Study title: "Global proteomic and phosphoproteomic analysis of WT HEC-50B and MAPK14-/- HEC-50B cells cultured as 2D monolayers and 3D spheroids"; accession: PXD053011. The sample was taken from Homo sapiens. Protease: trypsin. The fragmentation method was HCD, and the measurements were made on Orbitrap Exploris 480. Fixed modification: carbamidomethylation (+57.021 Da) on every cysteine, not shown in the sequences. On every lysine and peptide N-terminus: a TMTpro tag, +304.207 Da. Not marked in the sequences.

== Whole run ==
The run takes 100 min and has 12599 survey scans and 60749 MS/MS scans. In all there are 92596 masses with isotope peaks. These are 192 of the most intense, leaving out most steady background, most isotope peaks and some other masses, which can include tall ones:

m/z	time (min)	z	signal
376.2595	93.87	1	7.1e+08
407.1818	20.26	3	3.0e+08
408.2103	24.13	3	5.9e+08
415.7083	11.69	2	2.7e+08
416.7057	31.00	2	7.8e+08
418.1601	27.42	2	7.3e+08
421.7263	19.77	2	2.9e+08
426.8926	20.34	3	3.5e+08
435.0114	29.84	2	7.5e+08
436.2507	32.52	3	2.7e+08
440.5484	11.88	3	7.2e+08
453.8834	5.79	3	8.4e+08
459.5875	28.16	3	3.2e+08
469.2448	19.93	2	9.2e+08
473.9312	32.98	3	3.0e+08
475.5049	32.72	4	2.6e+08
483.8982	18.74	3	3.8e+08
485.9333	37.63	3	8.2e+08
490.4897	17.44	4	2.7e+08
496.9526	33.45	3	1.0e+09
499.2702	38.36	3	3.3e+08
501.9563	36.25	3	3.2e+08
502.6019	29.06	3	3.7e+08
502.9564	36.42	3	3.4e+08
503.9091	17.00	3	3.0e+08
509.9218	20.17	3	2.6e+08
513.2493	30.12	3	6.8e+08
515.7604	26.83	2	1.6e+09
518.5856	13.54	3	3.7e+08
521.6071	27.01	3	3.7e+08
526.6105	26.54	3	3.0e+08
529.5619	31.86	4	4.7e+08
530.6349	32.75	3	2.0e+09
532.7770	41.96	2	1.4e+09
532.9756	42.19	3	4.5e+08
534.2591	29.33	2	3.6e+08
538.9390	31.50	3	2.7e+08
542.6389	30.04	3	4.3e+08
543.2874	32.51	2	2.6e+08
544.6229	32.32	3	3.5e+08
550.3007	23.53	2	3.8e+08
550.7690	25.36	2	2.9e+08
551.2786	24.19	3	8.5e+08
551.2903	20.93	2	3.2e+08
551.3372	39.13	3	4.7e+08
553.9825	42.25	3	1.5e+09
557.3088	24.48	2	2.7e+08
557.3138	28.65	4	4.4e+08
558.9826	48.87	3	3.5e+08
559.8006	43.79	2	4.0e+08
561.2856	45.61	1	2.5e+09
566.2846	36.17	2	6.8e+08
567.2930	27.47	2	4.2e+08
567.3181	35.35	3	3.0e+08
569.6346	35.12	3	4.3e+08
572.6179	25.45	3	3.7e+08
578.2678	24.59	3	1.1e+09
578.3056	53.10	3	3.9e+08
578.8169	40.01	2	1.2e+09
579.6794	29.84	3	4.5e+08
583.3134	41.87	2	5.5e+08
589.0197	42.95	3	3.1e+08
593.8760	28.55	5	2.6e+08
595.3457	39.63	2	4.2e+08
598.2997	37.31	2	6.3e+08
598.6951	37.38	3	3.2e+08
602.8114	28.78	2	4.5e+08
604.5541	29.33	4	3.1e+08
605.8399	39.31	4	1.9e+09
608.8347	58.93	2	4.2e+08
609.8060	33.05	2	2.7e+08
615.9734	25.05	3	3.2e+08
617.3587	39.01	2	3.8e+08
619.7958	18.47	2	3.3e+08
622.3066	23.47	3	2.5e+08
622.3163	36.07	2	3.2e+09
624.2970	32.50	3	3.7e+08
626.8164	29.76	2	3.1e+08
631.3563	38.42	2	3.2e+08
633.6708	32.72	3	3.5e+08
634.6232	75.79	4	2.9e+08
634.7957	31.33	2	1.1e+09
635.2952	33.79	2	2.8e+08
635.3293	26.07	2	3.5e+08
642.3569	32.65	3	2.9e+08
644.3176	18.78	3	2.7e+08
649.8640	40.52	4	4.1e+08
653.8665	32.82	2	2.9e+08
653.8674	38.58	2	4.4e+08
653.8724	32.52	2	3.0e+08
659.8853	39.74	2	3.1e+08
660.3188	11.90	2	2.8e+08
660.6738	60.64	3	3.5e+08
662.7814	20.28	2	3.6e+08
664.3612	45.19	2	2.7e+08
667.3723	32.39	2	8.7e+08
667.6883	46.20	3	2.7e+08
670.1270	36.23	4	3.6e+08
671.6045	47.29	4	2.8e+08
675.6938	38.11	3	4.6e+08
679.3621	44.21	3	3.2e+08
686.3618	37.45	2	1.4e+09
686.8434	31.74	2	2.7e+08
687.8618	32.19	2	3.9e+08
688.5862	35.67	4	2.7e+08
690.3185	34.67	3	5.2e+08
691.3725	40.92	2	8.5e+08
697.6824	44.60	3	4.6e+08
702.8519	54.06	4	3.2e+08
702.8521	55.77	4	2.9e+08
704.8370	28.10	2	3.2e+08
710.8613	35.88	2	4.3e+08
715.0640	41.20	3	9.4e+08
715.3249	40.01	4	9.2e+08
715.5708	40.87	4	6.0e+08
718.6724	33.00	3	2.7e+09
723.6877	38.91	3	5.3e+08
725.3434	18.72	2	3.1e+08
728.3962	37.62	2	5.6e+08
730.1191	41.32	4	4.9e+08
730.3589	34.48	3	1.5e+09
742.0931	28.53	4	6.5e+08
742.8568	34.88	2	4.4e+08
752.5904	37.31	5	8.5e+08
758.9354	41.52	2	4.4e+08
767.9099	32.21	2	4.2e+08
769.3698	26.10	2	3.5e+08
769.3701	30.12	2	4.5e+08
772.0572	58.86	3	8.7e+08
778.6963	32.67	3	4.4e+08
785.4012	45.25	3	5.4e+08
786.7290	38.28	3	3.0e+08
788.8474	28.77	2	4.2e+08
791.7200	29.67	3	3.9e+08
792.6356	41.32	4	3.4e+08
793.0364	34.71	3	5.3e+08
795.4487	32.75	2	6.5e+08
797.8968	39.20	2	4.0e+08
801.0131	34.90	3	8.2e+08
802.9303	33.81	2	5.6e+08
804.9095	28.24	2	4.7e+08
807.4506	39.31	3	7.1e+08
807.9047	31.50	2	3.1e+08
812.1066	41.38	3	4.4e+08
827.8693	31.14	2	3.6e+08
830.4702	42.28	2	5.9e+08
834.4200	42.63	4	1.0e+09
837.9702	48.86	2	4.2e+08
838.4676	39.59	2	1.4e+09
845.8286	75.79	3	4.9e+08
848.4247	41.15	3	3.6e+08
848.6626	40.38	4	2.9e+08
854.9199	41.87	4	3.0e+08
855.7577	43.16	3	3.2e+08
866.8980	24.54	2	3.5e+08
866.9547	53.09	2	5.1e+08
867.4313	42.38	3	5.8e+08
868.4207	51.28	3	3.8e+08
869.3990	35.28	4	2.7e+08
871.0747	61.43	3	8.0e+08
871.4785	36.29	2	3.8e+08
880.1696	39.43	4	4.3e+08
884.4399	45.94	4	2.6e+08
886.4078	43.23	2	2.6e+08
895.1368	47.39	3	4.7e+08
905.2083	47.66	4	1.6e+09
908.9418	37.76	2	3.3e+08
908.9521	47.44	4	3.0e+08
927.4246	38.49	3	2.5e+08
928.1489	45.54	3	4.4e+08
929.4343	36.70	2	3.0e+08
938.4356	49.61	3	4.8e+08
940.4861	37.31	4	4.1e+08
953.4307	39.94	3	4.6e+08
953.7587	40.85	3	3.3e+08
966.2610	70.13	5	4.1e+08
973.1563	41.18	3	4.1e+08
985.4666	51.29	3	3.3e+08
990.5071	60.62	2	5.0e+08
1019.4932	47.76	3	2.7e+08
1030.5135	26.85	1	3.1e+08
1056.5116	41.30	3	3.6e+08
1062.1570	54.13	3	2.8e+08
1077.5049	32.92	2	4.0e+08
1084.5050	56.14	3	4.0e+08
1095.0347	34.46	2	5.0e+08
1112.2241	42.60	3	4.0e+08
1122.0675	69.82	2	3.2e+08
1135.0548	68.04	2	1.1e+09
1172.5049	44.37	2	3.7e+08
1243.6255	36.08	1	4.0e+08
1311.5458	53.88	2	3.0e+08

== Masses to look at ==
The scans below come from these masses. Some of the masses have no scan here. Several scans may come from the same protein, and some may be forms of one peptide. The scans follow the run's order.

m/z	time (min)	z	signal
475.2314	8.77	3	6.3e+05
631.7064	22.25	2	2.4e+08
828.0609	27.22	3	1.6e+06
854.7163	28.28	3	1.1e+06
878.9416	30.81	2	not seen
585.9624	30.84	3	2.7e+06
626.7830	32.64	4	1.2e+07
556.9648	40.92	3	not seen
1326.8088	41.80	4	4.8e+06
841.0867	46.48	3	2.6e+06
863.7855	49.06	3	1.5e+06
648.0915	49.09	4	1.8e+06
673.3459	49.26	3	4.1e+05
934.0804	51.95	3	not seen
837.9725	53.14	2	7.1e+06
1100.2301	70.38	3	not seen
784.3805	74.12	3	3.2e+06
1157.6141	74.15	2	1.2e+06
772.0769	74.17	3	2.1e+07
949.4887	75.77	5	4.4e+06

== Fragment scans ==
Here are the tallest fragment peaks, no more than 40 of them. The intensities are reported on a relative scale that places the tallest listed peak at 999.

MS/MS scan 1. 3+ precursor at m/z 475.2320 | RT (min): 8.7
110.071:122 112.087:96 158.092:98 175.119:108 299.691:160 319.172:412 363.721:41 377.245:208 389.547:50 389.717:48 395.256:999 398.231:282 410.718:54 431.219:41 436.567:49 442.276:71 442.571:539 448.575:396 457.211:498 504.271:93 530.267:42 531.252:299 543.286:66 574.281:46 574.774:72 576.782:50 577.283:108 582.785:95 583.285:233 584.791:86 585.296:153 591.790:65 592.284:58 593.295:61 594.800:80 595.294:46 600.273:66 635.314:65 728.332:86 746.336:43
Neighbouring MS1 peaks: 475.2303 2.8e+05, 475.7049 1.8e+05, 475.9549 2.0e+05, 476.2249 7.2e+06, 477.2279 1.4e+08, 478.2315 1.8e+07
Top hit: HRQS(+79.97)PDSGR
How sure: 0.85
Source protein: Lysine-specific demethylase 5A (KDM5A, P29375)
Interpreted peaks:
immonium H 110.071
immonium R-NH3 112.087
y1-NH3 158.092
y1 175.119
b2^2 299.691
y3 319.172
b3^2 363.721
b4-H3PO4^2 398.231
b1 442.276
prec-H3PO4^3 442.571
b6-H3PO4^2 504.271
y5 531.252
y6-H3PO4 600.273
y7-H3PO4 728.332

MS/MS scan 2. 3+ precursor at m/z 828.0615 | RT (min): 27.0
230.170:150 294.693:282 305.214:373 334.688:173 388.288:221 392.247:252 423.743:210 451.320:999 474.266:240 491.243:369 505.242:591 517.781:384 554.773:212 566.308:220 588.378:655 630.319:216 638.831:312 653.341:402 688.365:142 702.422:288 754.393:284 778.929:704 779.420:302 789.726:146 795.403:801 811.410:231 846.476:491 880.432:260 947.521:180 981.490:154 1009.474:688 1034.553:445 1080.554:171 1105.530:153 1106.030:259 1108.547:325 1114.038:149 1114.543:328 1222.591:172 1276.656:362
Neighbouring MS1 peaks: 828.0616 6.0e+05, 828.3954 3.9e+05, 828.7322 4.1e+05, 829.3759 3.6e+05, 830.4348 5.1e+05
Top hit: SSSSTGS(+79.97)EVGGQSTGSNHK
How sure: 0.99
Source protein: Trinucleotide repeat-containing gene 6B protein (TNRC6B, Q9UPQ9)
Interpreted peaks:
y2^2 294.693
cleaved tag 305.214
b1 392.247
y5^2 423.743
y1 451.320
y6^2 474.266
y7^2 517.781
b3 566.308
y2 588.378
y10-NH3^2 630.319
y10^2 638.831
b4 653.341
y11^2 688.365
y3 702.422
b5 754.393
prec-H3PO4^3 795.403
b6 811.410
y5 846.476
b7-H3PO4 880.432
y6 947.521
b8-H3PO4 1009.474
y7 1034.553
b9-H3PO4 1108.547
b11-H3PO4 1222.591
y10 1276.656

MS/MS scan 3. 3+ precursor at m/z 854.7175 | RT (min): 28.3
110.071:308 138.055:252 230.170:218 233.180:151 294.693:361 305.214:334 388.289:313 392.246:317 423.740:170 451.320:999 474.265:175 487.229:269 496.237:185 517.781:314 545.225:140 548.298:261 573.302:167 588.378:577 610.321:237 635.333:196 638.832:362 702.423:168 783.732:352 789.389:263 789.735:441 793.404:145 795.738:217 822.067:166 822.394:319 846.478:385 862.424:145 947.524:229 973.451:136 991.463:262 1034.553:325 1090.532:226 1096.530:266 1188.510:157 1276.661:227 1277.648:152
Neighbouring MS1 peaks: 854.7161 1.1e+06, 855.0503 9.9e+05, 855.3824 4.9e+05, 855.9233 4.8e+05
Top hit: SSS(+79.97)STGS(+79.97)EVGGQSTGSNHK
How sure: 0.35
Alternative assignments: SS(+79.97)SSTGS(+79.97)EVGGQSTGSNHK [0.20]; SSSS(+79.97)TGS(+79.97)EVGGQSTGSNHK [0.20]; SSSST(+79.97)GS(+79.97)EVGGQSTGSNHK [0.10]
Source protein: Trinucleotide repeat-containing gene 6B protein (TNRC6B, Q9UPQ9)
Interpreted peaks under the best match:
immonium H 110.071
y2^2 294.693
cleaved tag 305.214
b1 392.246
y5^2 423.740
y1 451.320
y6^2 474.265
y7^2 517.781
b3-H3PO4 548.298
y8-NH3^2 573.302
y2 588.378
y9^2 610.321
b4-H3PO4 635.333
y10^2 638.832
y3 702.423
b6-H3PO4 793.404
y5 846.478
y6 947.524
y7 1034.553
b9-H3PO4 1188.510
y10 1276.661

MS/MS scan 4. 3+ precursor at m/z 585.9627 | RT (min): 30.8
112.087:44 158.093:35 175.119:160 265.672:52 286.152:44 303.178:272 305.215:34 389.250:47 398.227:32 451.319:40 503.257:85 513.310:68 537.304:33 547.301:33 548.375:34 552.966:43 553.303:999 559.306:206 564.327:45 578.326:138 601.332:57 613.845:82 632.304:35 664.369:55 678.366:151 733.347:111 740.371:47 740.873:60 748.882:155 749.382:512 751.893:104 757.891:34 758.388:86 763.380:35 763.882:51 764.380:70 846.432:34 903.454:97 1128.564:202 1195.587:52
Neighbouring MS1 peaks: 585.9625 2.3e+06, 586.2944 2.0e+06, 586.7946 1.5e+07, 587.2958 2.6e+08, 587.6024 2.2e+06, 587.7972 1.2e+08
Top hit: S(+79.97)RPQGLTEAEQR
How sure: 0.99
Source protein: Nuclear factor NF-kappa-B p100 subunit (NFKB2, Q00653)
Interpreted peaks:
immonium R-NH3 112.087
y1-NH3 158.093
y1 175.119
b2-H3PO4^2 265.672
y2-NH3 286.152
y2 303.178
cleaved tag 305.215
y4 503.257
prec-H3PO4^3 553.303
b8-H3PO4^2 578.326
b9-H3PO4^2 613.845
y5 632.304
b10-H3PO4^2 678.366
y6 733.347
y7 846.432
y8 903.454
y10 1128.564

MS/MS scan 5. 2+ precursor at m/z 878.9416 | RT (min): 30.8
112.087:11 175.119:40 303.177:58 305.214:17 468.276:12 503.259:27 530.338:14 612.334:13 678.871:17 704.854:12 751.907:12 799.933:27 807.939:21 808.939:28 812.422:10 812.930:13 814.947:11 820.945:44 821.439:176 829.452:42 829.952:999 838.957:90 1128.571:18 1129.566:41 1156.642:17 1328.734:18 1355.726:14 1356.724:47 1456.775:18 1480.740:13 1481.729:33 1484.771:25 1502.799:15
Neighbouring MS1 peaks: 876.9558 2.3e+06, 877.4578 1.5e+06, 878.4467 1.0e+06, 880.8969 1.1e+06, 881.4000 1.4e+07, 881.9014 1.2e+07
Top hit: S(+79.97)RPQGLTEAEQR as its M+1 isotope
How sure: 0.85
Source protein: Nuclear factor NF-kappa-B p100 subunit (NFKB2, Q00653)
Interpreted peaks:
immonium R-NH3 112.087
y1 175.119
y2 303.177
cleaved tag 305.214
y4 503.259
b2-H3PO4 530.338
prec-H3PO4^2 829.452
prec-H3PO4^2 M+1 829.952
y10 1128.571
y10 M+1 1129.566
b10-H3PO4 1355.726
b10-H3PO4 M+1 1356.724

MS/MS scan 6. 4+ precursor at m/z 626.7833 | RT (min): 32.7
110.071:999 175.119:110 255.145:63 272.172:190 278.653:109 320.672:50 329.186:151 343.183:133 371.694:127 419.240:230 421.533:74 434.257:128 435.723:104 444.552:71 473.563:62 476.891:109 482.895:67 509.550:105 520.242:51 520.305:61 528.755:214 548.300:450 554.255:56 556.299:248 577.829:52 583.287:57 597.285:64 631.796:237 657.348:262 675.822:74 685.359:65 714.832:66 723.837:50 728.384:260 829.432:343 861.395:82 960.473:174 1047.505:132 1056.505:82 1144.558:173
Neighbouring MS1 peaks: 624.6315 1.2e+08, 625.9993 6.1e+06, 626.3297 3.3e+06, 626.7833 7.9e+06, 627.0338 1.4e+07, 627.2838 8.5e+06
Top hit: ENHGQADHS(+79.97)PSMTATHFPR
How sure: 0.99
Source protein: SH3 domain-binding protein 1 (SH3BP1, Q9Y3L3) (or a close relative)
Interpreted peaks:
immonium H 110.071
y1 175.119
y2-NH3 255.145
y2 272.172
y4^2 278.653
b3^2 343.183
b4^2 371.694
y3 419.240
b1 434.257
b5^2 435.723
b7-NH3^2 520.242
a2 520.305
b7^2 528.755
b2 548.300
y4 556.299
b8^2 597.285
b9-H3PO4^2 631.796
y5 657.348
y12-H3PO4^2 675.822
b3 685.359
b11-H3PO4^2 723.837
y6 728.384
y7 829.432
y16-H3PO4^2 861.395
y8 960.473
y9 1047.505
b7 1056.505
y10 1144.558

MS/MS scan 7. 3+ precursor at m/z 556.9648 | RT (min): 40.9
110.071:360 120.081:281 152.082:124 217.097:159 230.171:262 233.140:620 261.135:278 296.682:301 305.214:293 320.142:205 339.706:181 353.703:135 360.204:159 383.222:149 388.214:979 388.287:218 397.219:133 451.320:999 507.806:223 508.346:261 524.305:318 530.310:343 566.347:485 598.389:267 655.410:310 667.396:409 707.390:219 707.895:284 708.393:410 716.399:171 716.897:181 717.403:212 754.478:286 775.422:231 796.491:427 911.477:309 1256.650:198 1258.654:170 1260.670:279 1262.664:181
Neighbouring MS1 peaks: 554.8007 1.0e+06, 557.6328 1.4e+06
Top hit: MRNS(+79.97)PTFK
How sure: 0.99
Source protein: Tumor protein D53 (TPD52L1, Q16890) (or a close relative)
Interpreted peaks:
immonium F 120.081
b2^2 296.682
cleaved tag 305.214
b3^2 353.703
b4-H3PO4^2 388.214
y1 451.320
prec-H3PO4^3 524.305
y2 598.389
b4-H3PO4 775.422
y4 796.491

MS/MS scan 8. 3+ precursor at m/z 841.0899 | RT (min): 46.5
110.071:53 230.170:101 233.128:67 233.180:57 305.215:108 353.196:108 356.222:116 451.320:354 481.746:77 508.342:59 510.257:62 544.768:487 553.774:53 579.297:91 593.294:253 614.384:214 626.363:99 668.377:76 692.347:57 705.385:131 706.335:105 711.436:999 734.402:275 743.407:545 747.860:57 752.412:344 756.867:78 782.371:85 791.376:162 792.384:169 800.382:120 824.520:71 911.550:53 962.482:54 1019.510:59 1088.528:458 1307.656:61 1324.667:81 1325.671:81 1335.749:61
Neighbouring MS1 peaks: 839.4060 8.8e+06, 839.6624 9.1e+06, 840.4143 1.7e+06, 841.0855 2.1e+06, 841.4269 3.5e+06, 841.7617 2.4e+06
Top hit: REDQEGS(+79.97)PPETSLPYK
How sure: 0.99
Source protein: Myb-related protein B (MYBL2, P10244)
Interpreted peaks:
cleaved tag 305.215
b3^2 353.196
y3^2 356.222
y1 451.320
b5^2 481.746
b6^2 510.257
b7-H3PO4^2 544.768
b8-H3PO4^2 593.294
y2 614.384
y9^2 668.377
b3 705.385
b10-H3PO4^2 706.335
y3 711.436
b11-H3PO4^2 756.867
b12-H3PO4^2 800.382
y4 824.520
y5 911.550
b5 962.482
b6 1019.510
b7-H3PO4 1088.528
y9 1335.749

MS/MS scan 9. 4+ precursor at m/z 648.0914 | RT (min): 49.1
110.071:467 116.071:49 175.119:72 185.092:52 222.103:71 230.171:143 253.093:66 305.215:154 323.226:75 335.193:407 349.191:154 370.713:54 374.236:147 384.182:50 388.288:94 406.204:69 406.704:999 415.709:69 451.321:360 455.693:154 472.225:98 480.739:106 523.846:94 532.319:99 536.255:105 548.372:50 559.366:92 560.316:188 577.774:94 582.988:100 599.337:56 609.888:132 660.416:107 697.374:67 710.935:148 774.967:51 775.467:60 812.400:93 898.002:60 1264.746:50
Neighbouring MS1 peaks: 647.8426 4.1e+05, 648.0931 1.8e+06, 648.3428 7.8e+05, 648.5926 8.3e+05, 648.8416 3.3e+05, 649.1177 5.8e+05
Top hit: S(+79.97)WHDMQTTTAYKK
How sure: 0.99
Source protein: Tumor protein D53 (TPD52L1, Q16890)
Interpreted peaks:
immonium H 110.071
internal HD 253.093
cleaved tag 305.215
b3-H3PO4^2 349.191
b4-H3PO4^2 406.704
y1 451.321
b4^2 455.693
b5-H3PO4^2 472.225
y3^2 523.846
b6-H3PO4^2 536.255
y4^2 559.366
b2-H3PO4 560.316
y5^2 609.888
y6^2 660.416
b3-H3PO4 697.374
y7^2 710.935
y8^2 774.967
y8^2 M+1 775.467
b4-H3PO4 812.400
y10^2 898.002

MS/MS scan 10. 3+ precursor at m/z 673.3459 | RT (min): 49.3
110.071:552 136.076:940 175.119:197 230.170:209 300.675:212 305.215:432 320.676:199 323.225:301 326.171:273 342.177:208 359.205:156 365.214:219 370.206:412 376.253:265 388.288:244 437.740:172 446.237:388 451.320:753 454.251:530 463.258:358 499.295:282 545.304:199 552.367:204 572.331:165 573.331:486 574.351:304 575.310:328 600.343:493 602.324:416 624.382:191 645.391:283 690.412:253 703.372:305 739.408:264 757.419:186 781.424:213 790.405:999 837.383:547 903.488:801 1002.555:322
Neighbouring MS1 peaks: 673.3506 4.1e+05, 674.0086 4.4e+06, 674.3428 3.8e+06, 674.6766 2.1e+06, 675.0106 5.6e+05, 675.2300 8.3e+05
Top hit: GHTPLDLTCS(+79.97)TK
How sure: 0.90
Alternative assignments: GHTPLDLT(+79.97)CSTK [0.05]
Source protein: Nuclear factor NF-kappa-B p100 subunit (NFKB2, Q00653)
Interpreted peaks under the best match:
immonium H 110.071
b3^2 300.675
cleaved tag 305.215
internal PLD 326.171
y1 451.320
b6-H2O^2 454.251
b6^2 463.258
b2 499.295
y2 552.367
b3 600.343
y4-H3PO4 781.424

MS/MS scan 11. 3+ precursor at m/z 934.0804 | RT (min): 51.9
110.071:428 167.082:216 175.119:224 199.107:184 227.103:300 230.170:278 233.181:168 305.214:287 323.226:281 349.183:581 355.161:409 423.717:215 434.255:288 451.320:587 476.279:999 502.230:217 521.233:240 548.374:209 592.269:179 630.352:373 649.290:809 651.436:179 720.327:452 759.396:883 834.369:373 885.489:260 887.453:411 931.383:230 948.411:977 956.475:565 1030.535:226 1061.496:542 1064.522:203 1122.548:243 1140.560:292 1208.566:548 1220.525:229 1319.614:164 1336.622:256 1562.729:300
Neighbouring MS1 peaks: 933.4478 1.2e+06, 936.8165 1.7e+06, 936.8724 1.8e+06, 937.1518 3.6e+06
Top hit: GNPGEQS(+79.97)PSPEQFINNAGAGDSSR
How sure: 0.85
Source protein: Centrosomal protein of 41 kDa (CEP41, Q9BYV8)
Interpreted peaks:
y1 175.119
internal PE-CO 199.107
internal PE 227.103
cleaved tag 305.214
y3 349.183
internal PEQ 355.161
b2 476.279
internal PEQF 502.230
y5 521.233
y6 592.269
b4 630.352
y7 649.290
y8 720.327
b5 759.396
y9 834.369
b6 887.453
y10-NH3 931.383
y10 948.411
b7-H3PO4 956.475
y11 1061.496
b9-H3PO4 1140.560
y12 1208.566
b9-H2O 1220.525
y13 1336.622
y15 1562.729

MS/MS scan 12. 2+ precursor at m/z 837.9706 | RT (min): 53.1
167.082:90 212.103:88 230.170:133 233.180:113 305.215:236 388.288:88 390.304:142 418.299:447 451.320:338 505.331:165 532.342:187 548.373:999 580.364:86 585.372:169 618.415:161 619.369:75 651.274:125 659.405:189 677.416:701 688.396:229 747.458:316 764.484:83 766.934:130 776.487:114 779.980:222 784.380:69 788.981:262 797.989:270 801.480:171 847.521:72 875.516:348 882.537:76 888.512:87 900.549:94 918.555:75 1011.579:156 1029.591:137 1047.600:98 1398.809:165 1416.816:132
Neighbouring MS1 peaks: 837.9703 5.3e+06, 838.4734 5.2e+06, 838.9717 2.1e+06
Top hit: LNSS(+79.97)IVEPK
How sure: 0.95
Source protein: Nuclear factor NF-kappa-B p100 subunit (NFKB2, Q00653)
Interpreted peaks:
cleaved tag 305.215
a1 390.304
b1 418.299
y1 451.320
b2 532.342
y2 548.373
b3 619.369
y3-H2O 659.405
y3 677.416
b4-H3PO4 688.396
y4 776.487
prec-H3PO4^2 788.981
b5-H3PO4 801.480
b6-H3PO4 900.549
b7-H3PO4 1029.591

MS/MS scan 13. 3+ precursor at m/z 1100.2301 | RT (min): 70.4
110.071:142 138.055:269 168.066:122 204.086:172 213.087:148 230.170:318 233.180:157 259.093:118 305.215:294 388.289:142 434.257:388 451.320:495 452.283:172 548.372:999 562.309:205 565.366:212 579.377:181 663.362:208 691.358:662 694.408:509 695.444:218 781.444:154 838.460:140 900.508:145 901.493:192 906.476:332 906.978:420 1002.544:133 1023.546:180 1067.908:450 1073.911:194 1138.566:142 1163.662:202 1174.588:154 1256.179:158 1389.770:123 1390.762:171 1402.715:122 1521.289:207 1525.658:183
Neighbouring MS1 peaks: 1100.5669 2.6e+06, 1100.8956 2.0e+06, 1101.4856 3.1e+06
Top hit: EQEPIGTDLDAVRT(+79.97)PEPLEEFPK
How sure: 0.98
Source protein: Myb-related protein B (MYBL2, P10244)
Interpreted peaks:
internal EE 259.093
cleaved tag 305.215
b1 434.257
y1 451.320
y2 548.372
b2 562.309
a3 663.362
b3 691.358
y3 695.444
b5 901.493
b14-H3PO4^2 906.476
b14-H3PO4^2 M+1 906.978
y7 1163.662
b8 1174.588
y9 1389.770
y9 M+1 1390.762
b10 1402.715

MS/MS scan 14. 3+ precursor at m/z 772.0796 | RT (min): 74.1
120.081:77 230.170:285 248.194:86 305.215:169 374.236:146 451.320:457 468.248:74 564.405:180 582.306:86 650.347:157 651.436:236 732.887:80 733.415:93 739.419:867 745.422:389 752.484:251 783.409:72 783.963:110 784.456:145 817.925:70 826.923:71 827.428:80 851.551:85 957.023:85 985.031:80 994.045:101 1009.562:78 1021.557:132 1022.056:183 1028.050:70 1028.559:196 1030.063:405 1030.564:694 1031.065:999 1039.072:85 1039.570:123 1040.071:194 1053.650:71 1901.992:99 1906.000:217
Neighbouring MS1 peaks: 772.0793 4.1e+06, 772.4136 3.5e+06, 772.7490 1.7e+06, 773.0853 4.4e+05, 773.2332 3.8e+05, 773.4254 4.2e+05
Top hit: S(+79.97)FEERVETTVTSLK
How sure: 0.99
Source protein: Tumor protein D53 (TPD52L1, Q16890)
Interpreted peaks:
immonium F 120.081
cleaved tag 305.215
y1 451.320
b5-H3PO4^2 468.248
y2 564.405
b7-H3PO4^2 582.306
b3-H3PO4 650.347
y3 651.436
b10-H3PO4^2 732.887
prec-H3PO4^3 739.419
y4 752.484
b11-H3PO4^2 783.409
b12-H3PO4^2 826.923
b12-H3PO4^2 M+1 827.428
y5 851.551
y7 1053.650

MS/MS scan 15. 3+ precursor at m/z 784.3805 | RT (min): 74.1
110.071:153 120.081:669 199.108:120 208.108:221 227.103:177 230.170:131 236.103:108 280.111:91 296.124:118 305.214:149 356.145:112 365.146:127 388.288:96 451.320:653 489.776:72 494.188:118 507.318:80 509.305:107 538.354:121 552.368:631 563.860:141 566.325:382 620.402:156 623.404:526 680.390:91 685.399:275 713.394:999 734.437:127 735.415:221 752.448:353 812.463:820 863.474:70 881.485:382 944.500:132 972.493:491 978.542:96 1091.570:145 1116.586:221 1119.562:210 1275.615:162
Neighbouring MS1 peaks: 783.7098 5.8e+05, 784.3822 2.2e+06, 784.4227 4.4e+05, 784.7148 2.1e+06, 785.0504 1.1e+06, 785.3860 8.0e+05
Top hit: GFGFVCFSS(+79.97)PEEATK
How sure: 0.70
Alternative assignments: GFGFVCFS(+79.97)SPEEATK [0.25]
Source protein: Polyadenylate-binding protein 1 (PABPC1, P11940) (or a close relative)
Interpreted peaks under the best match:
immonium F 120.081
internal PE-CO 199.108
internal PE 227.103
cleaved tag 305.214
internal PEE 356.145
y1 451.320
y6^2 489.776
b2 509.305
y2 552.368
b3 566.325
y3 623.404
a4 685.399
b4 713.394
y4-H2O 734.437
y4-NH3 735.415
y4 752.448
b5 812.463
y5-H2O 863.474
y5 881.485
a6 944.500
b6 972.493
y6 978.542
a7 1091.570
b7 1119.562
b9-H3PO4 1275.615

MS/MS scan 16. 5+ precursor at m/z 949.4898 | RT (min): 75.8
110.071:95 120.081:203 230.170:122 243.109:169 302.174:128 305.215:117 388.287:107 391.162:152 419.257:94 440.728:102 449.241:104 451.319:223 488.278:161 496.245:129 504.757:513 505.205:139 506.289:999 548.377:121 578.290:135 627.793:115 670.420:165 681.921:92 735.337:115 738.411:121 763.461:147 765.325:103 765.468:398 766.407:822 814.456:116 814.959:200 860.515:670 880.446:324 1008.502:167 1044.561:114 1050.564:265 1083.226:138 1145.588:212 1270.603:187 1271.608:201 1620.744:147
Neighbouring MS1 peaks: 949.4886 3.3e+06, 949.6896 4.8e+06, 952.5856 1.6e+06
Top hit: GGSPYNQFDIIPGDTLGGHTGPAGDSWLPAKS(+79.97)PPTNK as its M+1 isotope
How sure: 0.90
Source protein: Trinucleotide repeat-containing gene 6B protein (TNRC6B, Q9UPQ9)
Interpreted peaks:
immonium H 110.071
immonium F 120.081
internal NQ 243.109
cleaved tag 305.215
internal QFD 391.162
b2 419.257
y1 451.319
b3-H2O 488.278
internal NQFD 505.205
b3 506.289
a5 738.411
y4 763.461
internal PYNQFD 765.325
y9-H3PO4^2 765.468
b5 766.407
y9^2 814.456
y9^2 M+1 814.959
y5 860.515
b6 880.446
b7 1008.502
b9 1270.603
b9 M+1 1271.608

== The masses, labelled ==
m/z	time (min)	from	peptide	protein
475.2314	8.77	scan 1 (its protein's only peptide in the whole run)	HRQS(+79.97)PDSGR	KDM5A (rests on one peptide)
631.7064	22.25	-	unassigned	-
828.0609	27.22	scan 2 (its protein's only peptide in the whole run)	SSSSTGS(+79.97)EVGGQSTGSNHK	TNRC6B (rests on one peptide)
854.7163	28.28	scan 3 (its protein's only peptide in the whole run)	SSS(+79.97)STGS(+79.97)EVGGQSTGSNHK (site uncertain)	TNRC6B (rests on one peptide)
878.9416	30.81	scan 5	S(+79.97)RPQGLTEAEQR as its M+1 isotope	NFKB2
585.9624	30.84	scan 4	S(+79.97)RPQGLTEAEQR	NFKB2
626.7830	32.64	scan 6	ENHGQADHS(+79.97)PSMTATHFPR	SH3BP1 (or a close relative)
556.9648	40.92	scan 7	MRNS(+79.97)PTFK	TPD52L1 (or a close relative)
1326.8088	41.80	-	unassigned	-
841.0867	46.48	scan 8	REDQEGS(+79.97)PPETSLPYK	MYBL2
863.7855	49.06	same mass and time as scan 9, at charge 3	S(+79.97)WHDMQTTTAYKK	TPD52L1
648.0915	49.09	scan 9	S(+79.97)WHDMQTTTAYKK	TPD52L1
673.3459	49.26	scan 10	GHTPLDLTCS(+79.97)TK (site uncertain)	NFKB2
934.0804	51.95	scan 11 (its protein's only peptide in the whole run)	GNPGEQS(+79.97)PSPEQFINNAGAGDSSR	CEP41 (rests on one peptide)
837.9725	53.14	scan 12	LNSS(+79.97)IVEPK	NFKB2
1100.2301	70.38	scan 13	EQEPIGTDLDAVRT(+79.97)PEPLEEFPK	MYBL2
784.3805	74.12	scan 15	GFGFVCFSS(+79.97)PEEATK (site uncertain)	PABPC1 (or a close relative)
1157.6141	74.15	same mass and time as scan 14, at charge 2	S(+79.97)FEERVETTVTSLK	TPD52L1
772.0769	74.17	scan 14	S(+79.97)FEERVETTVTSLK	TPD52L1
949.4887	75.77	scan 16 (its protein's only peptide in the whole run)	GGSPYNQFDIIPGDTLGGHTGPAGDSWLPAKS(+79.97)PPTNK as its M+1 isotope	TNRC6B (rests on one peptide)

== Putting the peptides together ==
- Scans 2, 3 and 16: 2 peptides of Trinucleotide repeat-containing gene 6B protein (TNRC6B, Q9UPQ9). These scans cover residues 561-579 and 1430-1466 of its 1833 residues.
- Scans 4, 5, 10 and 12: 3 peptides of Nuclear factor NF-kappa-B p100 subunit (NFKB2, Q00653). These scans cover residues 20-28, 161-172 and 730-741 of its 900 residues.
- Scans 7, 9 and 14: 3 peptides of Tumor protein D53 (TPD52L1, Q16890). These scans cover residues 86-98 and 141-162 of its 204 residues. 1 of the peptides could also come from a close relative.
- Scans 8 and 13: 2 peptides of Myb-related protein B (MYBL2, P10244). These scans cover residues 253-291 of its 700 residues.